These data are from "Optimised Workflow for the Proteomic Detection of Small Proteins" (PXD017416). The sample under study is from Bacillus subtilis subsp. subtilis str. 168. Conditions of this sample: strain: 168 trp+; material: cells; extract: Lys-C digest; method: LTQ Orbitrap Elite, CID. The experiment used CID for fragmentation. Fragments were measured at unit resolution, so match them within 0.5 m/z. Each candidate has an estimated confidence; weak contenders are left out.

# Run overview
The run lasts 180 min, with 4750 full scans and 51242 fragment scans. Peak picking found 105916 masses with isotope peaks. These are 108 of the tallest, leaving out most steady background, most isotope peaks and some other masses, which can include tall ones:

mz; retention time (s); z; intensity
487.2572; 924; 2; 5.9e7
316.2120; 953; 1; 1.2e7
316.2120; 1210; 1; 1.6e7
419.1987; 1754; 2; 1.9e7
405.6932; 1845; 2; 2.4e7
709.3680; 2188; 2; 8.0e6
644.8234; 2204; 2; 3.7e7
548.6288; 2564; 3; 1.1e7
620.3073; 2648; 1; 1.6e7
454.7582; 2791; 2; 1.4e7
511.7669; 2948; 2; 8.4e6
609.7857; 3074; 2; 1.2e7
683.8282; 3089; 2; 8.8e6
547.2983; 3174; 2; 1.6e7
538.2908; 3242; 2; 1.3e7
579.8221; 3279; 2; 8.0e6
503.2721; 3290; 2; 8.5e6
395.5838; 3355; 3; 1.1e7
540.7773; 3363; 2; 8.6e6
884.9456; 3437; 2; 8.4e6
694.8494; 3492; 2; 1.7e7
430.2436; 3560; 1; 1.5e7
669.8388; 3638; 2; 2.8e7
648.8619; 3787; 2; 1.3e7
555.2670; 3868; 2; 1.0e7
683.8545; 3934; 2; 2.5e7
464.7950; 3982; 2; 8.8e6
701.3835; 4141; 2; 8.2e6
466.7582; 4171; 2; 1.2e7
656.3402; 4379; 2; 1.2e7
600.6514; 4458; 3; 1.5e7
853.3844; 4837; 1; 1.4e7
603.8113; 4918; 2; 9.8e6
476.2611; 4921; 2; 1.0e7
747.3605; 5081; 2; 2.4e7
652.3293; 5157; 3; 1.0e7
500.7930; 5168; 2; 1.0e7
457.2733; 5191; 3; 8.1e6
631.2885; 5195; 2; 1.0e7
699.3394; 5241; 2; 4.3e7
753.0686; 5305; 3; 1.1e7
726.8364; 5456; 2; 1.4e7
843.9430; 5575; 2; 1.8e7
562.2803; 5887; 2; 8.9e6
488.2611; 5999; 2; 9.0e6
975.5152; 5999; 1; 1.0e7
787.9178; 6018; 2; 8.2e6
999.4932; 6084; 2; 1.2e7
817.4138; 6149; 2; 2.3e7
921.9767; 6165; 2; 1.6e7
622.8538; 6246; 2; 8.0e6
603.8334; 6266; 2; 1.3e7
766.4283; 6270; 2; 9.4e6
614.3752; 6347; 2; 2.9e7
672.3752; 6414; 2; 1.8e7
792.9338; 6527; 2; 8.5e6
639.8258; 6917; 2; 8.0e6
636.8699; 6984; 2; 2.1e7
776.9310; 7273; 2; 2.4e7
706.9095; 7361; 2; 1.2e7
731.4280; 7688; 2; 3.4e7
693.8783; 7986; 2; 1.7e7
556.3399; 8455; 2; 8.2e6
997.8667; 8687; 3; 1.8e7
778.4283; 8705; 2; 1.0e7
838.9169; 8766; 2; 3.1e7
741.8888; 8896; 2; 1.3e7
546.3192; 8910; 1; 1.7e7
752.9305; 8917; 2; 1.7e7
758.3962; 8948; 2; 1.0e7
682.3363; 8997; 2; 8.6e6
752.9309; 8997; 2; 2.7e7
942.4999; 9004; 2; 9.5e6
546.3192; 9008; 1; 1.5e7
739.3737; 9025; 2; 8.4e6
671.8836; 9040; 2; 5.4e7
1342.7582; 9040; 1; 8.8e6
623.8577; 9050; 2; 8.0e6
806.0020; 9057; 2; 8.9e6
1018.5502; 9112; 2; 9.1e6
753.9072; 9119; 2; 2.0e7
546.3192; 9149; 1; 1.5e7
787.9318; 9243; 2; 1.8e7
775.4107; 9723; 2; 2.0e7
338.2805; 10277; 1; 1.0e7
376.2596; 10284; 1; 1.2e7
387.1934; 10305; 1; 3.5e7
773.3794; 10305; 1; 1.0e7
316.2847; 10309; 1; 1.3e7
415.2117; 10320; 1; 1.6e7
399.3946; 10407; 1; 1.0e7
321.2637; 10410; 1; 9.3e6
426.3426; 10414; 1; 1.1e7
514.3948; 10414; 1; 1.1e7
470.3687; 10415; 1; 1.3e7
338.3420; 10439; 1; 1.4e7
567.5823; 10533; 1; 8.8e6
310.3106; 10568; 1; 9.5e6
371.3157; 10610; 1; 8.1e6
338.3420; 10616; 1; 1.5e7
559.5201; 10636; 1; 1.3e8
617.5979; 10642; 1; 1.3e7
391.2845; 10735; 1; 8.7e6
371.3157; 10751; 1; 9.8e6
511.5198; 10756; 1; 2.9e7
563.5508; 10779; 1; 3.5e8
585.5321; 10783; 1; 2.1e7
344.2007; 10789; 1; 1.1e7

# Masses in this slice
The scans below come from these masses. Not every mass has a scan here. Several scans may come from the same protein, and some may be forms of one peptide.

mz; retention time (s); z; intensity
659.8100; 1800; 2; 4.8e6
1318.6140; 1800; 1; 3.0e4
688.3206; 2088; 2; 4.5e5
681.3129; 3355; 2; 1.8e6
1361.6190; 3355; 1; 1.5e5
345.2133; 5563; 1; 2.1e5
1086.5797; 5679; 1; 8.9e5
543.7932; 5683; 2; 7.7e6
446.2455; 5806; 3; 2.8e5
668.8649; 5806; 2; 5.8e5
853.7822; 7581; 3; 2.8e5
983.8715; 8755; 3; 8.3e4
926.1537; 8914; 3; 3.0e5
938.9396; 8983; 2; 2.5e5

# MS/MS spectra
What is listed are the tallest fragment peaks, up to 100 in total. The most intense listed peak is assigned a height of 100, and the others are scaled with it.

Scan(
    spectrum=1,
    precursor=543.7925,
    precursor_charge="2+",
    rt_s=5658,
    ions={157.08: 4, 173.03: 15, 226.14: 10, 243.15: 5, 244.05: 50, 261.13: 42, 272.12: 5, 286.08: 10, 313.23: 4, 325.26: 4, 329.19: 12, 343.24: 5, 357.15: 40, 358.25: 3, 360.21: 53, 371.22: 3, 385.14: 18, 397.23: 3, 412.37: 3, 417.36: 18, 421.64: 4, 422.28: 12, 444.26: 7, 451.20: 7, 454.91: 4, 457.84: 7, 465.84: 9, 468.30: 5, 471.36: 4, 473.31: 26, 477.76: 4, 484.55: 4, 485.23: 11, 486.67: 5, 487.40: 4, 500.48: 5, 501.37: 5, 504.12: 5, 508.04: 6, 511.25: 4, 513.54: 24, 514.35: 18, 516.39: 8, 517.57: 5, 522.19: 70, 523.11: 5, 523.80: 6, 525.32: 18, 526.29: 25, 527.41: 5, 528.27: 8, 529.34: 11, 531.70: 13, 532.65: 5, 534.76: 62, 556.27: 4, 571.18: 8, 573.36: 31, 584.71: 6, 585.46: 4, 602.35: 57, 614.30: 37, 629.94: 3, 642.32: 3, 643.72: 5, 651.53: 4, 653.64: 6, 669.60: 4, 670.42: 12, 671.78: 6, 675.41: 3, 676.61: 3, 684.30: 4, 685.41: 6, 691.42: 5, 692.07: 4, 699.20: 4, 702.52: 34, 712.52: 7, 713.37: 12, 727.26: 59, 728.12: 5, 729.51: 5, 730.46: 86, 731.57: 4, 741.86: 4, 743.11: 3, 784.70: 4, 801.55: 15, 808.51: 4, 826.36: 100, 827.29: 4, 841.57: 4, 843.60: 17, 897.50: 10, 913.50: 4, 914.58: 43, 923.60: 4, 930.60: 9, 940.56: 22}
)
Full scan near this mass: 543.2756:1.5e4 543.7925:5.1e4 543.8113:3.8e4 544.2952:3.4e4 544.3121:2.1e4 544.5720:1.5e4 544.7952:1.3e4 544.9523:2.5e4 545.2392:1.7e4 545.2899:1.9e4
Top hit: [Carbamyl]-EALQELVNK
Confidence in the match: 90%
Protein: Thioredoxin (trxA, P14949)
What each peak is:
  173.03 b1
  226.14 b2-H2O
  243.15 y2-H2O
  244.05 b2
  261.13 y2
  329.19 a3
  357.15 b3
  358.25 b3 M+1
  360.21 y3
  422.28 y7²⁺
  473.31 y4
  485.23 b4
  534.76 parent-H2O²⁺
  602.35 y5
  614.30 b5
  713.37 y6-NH3
  727.26 b6
  728.12 b6 M+1
  730.46 y6
  731.57 y6 M+1
  808.51 b7-H2O
  826.36 b7
  827.29 b7 M+1
  843.60 y7
  897.50 y8-NH3
  914.58 y8
  940.56 b8

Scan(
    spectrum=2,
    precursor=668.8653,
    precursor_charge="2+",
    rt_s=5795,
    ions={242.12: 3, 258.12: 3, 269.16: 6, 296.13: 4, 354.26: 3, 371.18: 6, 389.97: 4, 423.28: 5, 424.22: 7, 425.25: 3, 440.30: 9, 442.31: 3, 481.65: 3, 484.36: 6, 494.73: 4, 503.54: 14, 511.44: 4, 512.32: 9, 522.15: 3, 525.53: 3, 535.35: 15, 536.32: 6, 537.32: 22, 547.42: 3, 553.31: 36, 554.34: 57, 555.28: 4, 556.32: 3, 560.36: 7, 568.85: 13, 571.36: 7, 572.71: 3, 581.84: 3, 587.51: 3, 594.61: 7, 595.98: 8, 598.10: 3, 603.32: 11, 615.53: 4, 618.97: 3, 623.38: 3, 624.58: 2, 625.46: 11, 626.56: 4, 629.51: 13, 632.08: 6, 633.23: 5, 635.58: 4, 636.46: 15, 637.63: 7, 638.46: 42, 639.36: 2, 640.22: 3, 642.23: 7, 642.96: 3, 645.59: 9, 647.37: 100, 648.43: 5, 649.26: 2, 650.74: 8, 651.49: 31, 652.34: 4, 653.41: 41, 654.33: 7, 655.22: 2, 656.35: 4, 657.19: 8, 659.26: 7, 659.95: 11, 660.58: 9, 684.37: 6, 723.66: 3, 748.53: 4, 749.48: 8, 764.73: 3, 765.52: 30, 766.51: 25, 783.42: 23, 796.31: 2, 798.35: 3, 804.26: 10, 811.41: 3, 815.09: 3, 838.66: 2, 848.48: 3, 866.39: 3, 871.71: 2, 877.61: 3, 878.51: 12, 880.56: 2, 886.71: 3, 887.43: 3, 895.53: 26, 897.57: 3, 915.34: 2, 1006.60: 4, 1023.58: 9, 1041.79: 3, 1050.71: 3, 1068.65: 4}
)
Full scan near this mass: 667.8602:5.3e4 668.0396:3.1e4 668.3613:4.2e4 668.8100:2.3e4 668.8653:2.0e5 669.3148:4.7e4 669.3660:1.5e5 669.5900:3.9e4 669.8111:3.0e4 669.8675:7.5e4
Top hit: EALQELVNK[Carbamyl]HL
Confidence in the match: 90%
Protein: Thioredoxin (trxA, P14949)
What each peak is:
  269.16 y2
  296.13 b3-H2O
  423.28 y3-NH3
  424.22 b4-H2O
  440.30 y3
  442.31 b4
  503.54 y8-H2O²⁺
  512.32 y8²⁺
  537.32 y4-NH3
  553.31 b5-H2O
  554.34 y4
  555.28 y4 M+1
  568.85 y9²⁺
  571.36 b5
  603.32 b10²⁺
  636.46 y5-NH3
  637.63 y5-NH3 M+1
  653.41 y5
  654.33 y5 M+1
  659.95 parent-H2O²⁺
  684.37 b6
  749.48 y6-NH3
  765.52 b7-H2O
  766.51 y6
  783.42 b7
  877.61 y7-H2O
  878.51 y7-NH3
  880.56 b8-NH3
  895.53 y7
  897.57 b8
  1006.60 y8-NH3
  1023.58 y8
  1068.65 b9

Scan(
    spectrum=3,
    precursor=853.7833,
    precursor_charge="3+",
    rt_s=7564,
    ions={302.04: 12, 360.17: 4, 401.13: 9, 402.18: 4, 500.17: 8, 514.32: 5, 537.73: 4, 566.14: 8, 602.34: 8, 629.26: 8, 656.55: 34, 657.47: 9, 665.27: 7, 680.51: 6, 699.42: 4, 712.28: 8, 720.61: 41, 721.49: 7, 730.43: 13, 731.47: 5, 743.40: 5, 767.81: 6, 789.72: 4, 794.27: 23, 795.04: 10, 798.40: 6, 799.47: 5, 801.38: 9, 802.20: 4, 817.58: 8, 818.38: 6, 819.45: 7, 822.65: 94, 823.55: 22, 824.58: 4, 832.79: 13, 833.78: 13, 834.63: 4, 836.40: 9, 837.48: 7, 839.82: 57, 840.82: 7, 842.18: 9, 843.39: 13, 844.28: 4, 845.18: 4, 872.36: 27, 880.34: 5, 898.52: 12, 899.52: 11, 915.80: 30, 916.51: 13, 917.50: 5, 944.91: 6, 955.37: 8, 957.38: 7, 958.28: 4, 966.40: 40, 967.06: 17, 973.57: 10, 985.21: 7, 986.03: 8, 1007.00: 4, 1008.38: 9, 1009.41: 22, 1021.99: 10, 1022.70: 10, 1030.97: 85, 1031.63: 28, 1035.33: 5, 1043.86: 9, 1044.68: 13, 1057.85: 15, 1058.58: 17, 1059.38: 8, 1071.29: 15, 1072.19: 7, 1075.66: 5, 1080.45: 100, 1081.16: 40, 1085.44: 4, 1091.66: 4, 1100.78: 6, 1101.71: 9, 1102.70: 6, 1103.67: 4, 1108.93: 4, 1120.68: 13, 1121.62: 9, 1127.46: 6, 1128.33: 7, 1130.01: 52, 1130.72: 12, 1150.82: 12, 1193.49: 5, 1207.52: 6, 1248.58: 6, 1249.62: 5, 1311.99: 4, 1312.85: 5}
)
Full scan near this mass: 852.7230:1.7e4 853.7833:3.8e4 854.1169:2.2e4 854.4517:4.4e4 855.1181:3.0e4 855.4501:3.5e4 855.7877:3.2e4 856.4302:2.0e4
Top hit: DGEVVETSVGFKPK[Carbamyl]EALQELVNK
Confidence in the match: 80%
Other contenders: another sequence or form (confidence 20%)
Protein: Thioredoxin (trxA, P14949), if the peptide is right
What each peak is:
  302.04 b3 or y5²⁺
  401.13 b4
  602.34 y5
  629.26 b6
  656.55 y11²⁺
  720.61 y12²⁺
  730.43 y6 or b7
  794.27 y13²⁺
  822.65 y14²⁺
  872.36 y15²⁺
  898.52 b9-H2O
  915.80 y16²⁺ or b17²⁺
  916.51 b9
  917.50 b9 M+1
  966.40 y17²⁺
  973.57 b10
  1030.97 y18²⁺
  1071.29 y19-H2O²⁺
  1080.45 y19²⁺
  1100.78 b20²⁺
  1120.68 b11 or y20-H2O²⁺
  1130.01 y20²⁺
  1248.58 b12
  1249.62 b12 M+1

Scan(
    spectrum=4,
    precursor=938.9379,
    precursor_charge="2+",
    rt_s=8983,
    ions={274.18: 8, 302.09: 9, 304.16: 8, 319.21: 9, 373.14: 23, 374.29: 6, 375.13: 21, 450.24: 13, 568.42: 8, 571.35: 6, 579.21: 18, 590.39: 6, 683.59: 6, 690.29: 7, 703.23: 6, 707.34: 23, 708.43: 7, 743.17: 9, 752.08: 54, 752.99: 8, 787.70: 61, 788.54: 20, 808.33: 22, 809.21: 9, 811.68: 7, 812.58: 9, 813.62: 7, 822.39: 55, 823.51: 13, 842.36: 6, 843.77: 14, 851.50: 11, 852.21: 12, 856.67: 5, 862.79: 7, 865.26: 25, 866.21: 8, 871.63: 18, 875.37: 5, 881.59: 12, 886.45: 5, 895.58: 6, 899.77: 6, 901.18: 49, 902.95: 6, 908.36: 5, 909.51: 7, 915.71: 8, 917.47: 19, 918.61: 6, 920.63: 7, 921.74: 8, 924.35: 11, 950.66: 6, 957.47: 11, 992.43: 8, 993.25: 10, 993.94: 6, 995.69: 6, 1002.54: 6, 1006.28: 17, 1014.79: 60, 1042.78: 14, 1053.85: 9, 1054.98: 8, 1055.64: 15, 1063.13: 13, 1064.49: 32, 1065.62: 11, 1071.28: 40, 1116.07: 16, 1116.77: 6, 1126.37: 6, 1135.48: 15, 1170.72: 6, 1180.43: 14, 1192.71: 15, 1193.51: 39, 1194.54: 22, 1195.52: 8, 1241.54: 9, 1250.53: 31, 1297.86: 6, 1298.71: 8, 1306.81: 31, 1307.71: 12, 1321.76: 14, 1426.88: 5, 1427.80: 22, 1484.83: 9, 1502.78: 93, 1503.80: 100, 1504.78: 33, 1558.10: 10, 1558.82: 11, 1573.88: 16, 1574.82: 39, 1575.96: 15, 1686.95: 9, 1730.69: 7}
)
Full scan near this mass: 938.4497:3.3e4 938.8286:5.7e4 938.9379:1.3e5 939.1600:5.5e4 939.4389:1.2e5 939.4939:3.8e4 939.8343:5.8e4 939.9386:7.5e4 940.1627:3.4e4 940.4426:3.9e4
Top hit: [Carbamyl]-M[Oxidation]IAPVLEELDQEMGDK
Confidence in the match: 90%
Protein: Thioredoxin (trxA, P14949)
What each peak is:
  302.09 y3-NH3
  304.16 b2
  319.21 y3
  375.13 b3
  450.24 y4
  571.35 b5
  579.21 y5
  690.29 y6-NH3
  707.34 y6
  708.43 y6 M+1
  752.08 y13²⁺
  787.70 y14²⁺
  822.39 y7
  823.51 y7 M+1
  917.47 y8-H2O
  918.61 y8-H2O M+1
  1055.64 b9
  1064.49 y9
  1065.62 y9 M+1
  1170.72 b10
  1193.51 y10
  1194.54 y10 M+1
  1298.71 b11
  1306.81 y11
  1307.71 y11 M+1
  1427.80 b12
  1502.78 y13
  1503.80 y13 M+1
  1558.82 b13
  1573.88 y14
  1686.95 y15
  1730.69 b15

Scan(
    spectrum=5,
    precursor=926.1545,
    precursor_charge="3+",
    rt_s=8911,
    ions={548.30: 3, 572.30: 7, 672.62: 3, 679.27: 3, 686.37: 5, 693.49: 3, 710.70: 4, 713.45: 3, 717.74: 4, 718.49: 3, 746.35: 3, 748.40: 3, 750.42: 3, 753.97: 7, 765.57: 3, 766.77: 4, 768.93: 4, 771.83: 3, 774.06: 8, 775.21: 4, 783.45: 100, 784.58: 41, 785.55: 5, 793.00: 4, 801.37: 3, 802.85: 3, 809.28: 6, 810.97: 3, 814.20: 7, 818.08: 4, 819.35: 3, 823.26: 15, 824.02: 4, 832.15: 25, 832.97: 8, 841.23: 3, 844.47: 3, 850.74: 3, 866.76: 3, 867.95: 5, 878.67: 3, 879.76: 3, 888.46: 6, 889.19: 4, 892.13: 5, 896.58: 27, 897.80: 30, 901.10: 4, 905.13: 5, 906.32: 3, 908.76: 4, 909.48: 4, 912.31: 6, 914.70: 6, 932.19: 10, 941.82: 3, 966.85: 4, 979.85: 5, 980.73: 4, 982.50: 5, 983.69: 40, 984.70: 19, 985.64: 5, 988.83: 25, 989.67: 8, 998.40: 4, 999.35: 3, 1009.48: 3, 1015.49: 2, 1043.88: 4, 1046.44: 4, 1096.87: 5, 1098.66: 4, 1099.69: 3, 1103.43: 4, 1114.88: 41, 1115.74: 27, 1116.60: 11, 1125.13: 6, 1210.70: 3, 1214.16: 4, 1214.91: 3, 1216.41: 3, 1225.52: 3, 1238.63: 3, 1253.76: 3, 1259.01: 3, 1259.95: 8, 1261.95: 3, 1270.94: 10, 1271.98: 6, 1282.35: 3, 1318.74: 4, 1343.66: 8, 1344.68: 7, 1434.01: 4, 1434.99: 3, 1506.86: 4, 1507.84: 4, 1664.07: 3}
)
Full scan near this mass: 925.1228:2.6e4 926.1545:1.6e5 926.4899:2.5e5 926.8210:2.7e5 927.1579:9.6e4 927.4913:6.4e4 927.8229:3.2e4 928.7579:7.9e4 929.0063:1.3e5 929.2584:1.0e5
Top hit: IDVDENQETAGK[Carbamyl]YGVMSIPTLLVLK
Confidence in the match: 90%
Protein: Thioredoxin (trxA, P14949)
What each peak is:
  572.30 b5
  783.45 y7
  784.58 y7 M+1
  832.15 b15²⁺
  896.58 y8
  897.80 b16²⁺
  932.19 b17-H2O²⁺
  983.69 y9
  984.70 y9 M+1
  988.83 b18-H2O²⁺
  1114.88 y10
  1115.74 y10 M+1
  1270.94 y12
  1271.98 y12 M+1
  1343.66 b12
  1344.68 b12 M+1
  1434.01 y13
  1434.99 y13 M+1

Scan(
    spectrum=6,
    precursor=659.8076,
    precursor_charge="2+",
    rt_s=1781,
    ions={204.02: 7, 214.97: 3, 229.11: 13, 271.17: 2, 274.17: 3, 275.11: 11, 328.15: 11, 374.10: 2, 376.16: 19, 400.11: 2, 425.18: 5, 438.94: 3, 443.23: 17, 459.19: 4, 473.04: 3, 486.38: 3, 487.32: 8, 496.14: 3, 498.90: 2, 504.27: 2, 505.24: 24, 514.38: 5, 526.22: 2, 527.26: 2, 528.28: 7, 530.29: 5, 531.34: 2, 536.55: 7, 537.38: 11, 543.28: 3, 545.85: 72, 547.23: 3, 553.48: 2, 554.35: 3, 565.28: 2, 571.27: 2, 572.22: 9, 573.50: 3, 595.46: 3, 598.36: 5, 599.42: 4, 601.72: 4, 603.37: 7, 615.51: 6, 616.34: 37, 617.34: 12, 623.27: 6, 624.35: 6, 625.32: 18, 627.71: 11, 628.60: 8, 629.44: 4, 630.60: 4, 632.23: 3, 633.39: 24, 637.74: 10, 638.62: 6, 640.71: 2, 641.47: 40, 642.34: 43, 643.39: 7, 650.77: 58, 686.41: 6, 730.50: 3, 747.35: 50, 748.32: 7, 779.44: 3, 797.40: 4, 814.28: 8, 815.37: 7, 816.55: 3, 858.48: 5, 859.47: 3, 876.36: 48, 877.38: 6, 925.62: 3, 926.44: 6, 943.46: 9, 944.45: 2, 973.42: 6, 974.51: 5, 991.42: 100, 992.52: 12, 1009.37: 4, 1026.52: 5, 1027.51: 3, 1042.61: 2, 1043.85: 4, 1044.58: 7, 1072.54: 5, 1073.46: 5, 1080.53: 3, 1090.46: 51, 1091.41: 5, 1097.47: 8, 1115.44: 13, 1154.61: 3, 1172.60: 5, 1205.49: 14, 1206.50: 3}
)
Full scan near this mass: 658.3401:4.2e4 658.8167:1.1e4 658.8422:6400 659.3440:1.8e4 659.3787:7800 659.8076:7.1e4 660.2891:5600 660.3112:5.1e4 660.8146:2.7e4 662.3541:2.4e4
Top hit: IDVDENQETAGK
Confidence in the match: 99%
Protein: Thioredoxin (trxA, P14949)
What each peak is:
  204.02 y2
  229.11 b2
  275.11 y3
  328.15 b3
  376.16 y4
  425.18 b4-H2O
  443.23 b4
  487.32 y5-H2O or y9-H2O²⁺
  505.24 y5
  545.85 y10²⁺
  572.22 b5
  633.39 y6
  650.77 parent-H2O²⁺
  686.41 b6
  747.35 y7
  748.32 y7 M+1
  797.40 b7-NH3
  814.28 b7
  876.36 y8
  877.38 y8 M+1
  926.44 b8-NH3
  943.46 b8
  944.45 b8 M+1
  973.42 y9-H2O
  991.42 y9
  992.52 y9 M+1
  1072.54 y10-H2O
  1073.46 y10-NH3
  1090.46 y10
  1091.41 y10 M+1
  1097.47 b10-H2O
  1115.44 b10
  1172.60 b11
  1205.49 y11
  1206.50 y11 M+1

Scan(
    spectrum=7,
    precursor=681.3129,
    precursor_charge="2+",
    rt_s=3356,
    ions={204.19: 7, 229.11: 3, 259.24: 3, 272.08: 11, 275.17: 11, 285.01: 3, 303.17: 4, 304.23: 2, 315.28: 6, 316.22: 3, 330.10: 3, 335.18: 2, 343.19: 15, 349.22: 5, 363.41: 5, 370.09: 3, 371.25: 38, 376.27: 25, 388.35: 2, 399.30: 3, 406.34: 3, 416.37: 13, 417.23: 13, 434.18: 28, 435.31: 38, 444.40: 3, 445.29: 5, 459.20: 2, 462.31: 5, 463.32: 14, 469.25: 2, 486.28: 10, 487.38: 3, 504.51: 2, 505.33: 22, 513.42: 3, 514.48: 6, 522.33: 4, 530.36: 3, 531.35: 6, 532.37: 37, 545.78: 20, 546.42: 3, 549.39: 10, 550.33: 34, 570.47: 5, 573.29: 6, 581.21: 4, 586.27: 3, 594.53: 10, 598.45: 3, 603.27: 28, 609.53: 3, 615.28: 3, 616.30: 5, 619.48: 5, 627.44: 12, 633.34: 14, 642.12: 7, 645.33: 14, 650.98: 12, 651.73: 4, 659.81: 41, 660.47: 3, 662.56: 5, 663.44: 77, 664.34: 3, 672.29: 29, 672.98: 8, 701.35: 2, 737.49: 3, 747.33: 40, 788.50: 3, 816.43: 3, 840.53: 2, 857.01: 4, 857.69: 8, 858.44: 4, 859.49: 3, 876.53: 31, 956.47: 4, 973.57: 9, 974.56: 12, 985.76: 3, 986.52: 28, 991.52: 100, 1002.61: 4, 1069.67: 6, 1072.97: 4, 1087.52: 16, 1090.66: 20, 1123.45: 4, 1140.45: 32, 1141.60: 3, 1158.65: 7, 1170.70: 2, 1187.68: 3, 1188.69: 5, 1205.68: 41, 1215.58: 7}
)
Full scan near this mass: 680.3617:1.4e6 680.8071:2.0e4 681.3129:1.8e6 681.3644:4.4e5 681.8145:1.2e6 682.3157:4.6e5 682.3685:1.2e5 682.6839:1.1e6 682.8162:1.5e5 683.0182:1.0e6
Relative to scan 6, the neutral mass is about 43.01 Da heavier. The peaks in common include scan 6's y5, y6, y7, y8, y9, y10, y10²⁺ and y11. Moved by the same mass: scan 6's b2 to 272.08, b3 to 371.25, b4 to 486.28, b5 to 615.28, b8 to 986.52.
Top hit: [Carbamyl]-IDVDENQETAGK
Confidence in the match: 85%
Other contenders: another sequence or form (confidence 15%)
Protein: Thioredoxin (trxA, P14949)
What each peak is:
  204.19 y2
  272.08 b2
  275.17 y3
  343.19 a3
  371.25 b3
  376.27 y4
  486.28 b4
  505.33 y5
  545.78 y10²⁺
  594.53 y11-H2O²⁺
  603.27 y11²⁺
  615.28 b5
  633.34 y6
  672.29 parent-H2O²⁺
  701.35 a6
  747.33 y7
  858.44 y8-H2O
  876.53 y8
  973.57 y9-H2O
  974.56 y9-NH3
  986.52 b8
  991.52 y9
  1087.52 b9
  1090.66 y10
  1140.45 b10-H2O
  1158.65 b10
  1205.68 y11
  1215.58 b11

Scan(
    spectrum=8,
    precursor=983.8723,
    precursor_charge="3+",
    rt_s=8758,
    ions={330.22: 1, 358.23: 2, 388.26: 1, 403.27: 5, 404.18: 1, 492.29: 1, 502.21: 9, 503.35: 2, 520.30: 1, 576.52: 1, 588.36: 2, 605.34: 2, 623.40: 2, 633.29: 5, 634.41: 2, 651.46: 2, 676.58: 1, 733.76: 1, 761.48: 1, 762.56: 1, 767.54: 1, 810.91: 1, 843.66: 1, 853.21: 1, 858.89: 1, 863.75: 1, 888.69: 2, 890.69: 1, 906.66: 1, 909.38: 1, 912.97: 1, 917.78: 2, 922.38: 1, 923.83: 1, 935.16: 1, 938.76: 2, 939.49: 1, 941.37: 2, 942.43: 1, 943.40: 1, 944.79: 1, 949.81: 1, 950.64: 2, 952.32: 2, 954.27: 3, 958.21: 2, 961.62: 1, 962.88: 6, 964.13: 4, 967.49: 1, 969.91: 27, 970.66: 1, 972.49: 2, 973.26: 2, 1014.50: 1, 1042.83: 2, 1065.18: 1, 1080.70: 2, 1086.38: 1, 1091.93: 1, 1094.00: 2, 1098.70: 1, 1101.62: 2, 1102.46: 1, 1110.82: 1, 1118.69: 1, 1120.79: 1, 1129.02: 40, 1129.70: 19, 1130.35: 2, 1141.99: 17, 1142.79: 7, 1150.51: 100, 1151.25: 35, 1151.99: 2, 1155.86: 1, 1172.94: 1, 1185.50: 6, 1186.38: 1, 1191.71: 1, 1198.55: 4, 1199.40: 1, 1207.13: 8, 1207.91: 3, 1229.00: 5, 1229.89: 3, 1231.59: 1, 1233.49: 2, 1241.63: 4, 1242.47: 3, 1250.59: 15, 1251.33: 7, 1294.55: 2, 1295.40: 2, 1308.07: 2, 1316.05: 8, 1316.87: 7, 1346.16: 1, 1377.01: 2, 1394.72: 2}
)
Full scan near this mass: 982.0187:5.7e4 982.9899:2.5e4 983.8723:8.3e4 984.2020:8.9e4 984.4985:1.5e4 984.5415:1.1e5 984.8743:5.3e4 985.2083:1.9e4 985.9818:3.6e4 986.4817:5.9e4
Top hit: unidentified

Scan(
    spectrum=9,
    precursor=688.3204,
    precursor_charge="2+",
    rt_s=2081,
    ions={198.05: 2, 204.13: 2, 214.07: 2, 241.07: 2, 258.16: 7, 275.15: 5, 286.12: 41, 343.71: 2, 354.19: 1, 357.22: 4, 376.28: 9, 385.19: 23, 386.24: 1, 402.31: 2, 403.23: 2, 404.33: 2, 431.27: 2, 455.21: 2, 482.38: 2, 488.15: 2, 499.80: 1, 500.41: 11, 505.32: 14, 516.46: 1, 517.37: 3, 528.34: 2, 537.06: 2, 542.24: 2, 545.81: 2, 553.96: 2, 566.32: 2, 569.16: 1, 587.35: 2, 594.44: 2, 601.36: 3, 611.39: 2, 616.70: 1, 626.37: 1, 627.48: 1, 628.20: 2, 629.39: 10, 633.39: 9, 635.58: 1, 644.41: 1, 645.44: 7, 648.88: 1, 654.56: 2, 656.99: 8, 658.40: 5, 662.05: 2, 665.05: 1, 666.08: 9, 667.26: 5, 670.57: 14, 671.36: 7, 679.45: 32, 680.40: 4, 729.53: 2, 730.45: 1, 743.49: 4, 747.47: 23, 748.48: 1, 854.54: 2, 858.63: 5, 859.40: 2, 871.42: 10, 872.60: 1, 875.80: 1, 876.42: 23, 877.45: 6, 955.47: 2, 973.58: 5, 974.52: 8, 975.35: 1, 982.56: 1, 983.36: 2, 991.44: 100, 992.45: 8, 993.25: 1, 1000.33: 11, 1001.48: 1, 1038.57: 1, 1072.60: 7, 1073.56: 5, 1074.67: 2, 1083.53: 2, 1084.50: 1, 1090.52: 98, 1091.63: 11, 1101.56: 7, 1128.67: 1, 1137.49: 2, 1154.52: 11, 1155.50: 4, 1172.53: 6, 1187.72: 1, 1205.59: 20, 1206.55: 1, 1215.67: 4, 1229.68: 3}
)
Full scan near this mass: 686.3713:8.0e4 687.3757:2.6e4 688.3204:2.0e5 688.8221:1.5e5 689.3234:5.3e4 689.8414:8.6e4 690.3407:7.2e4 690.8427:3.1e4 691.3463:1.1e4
Against scan 6, the neutral mass is about 57.03 Da heavier. The peaks in common include scan 6's y4, y5, y6, y7, y8, y9, y10 and y11. Moved by the same mass: that scan's b2 to 286.12, b3 to 385.19, b4 to 500.41, b5 to 629.39, b6 to 743.49.
Top hit: [Carbamidomethyl]-IDVDENQETAGK
Confidence in the match: 85%
Other contenders: another sequence or form (confidence 15%)
Protein: Thioredoxin (trxA, P14949)
What each peak is:
  204.13 y2
  275.15 y3
  286.12 b2
  357.22 a3
  376.28 y4
  385.19 b3
  386.24 b3 M+1
  482.38 b4-H2O
  500.41 b4
  505.32 y5
  601.36 a5
  629.39 b5
  633.39 y6
  679.45 parent-H2O²⁺
  743.49 b6
  747.47 y7
  748.48 y7 M+1
  871.42 b7
  872.60 b7 M+1
  876.42 y8
  877.45 y8 M+1
  973.58 y9-H2O
  974.52 y9-NH3
  975.35 y9-NH3 M+1
  991.44 y9
  992.45 y9 M+1
  1000.33 b8
  1001.48 b8 M+1
  1072.60 y10-H2O
  1083.53 b9-H2O
  1090.52 y10
  1091.63 y10 M+1
  1101.56 b9
  1154.52 b10-H2O
  1172.53 b10
  1205.59 y11
  1206.55 y11 M+1
  1229.68 b11

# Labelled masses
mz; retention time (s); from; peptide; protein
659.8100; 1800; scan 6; IDVDENQETAGK; trxA
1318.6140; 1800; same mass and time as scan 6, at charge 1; IDVDENQETAGK; trxA
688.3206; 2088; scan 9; [Carbamidomethyl]-IDVDENQETAGK; trxA
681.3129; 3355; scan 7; [Carbamyl]-IDVDENQETAGK; trxA
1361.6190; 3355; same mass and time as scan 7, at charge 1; [Carbamyl]-IDVDENQETAGK; trxA
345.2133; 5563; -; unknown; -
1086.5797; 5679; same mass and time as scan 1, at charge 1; [Carbamyl]-EALQELVNK; trxA
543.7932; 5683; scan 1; [Carbamyl]-EALQELVNK; trxA
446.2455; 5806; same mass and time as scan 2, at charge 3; EALQELVNK[Carbamyl]HL; trxA
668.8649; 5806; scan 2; EALQELVNK[Carbamyl]HL; trxA
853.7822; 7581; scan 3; DGEVVETSVGFKPK[Carbamyl]EALQELVNK (uncertain); trxA, if the peptide is right
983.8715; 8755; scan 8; unknown; -
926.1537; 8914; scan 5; IDVDENQETAGK[Carbamyl]YGVMSIPTLLVLK; trxA
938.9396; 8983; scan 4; [Carbamyl]-M[Oxidation]IAPVLEELDQEMGDK; trxA

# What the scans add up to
- Scans 1, 2, 4, 5, 6, 7 and 9: 5 peptides of Thioredoxin (trxA, P14949). These scans cover residues 34-49, 55-79 and 94-104 of its 104 residues. Scan 3 may belong here too.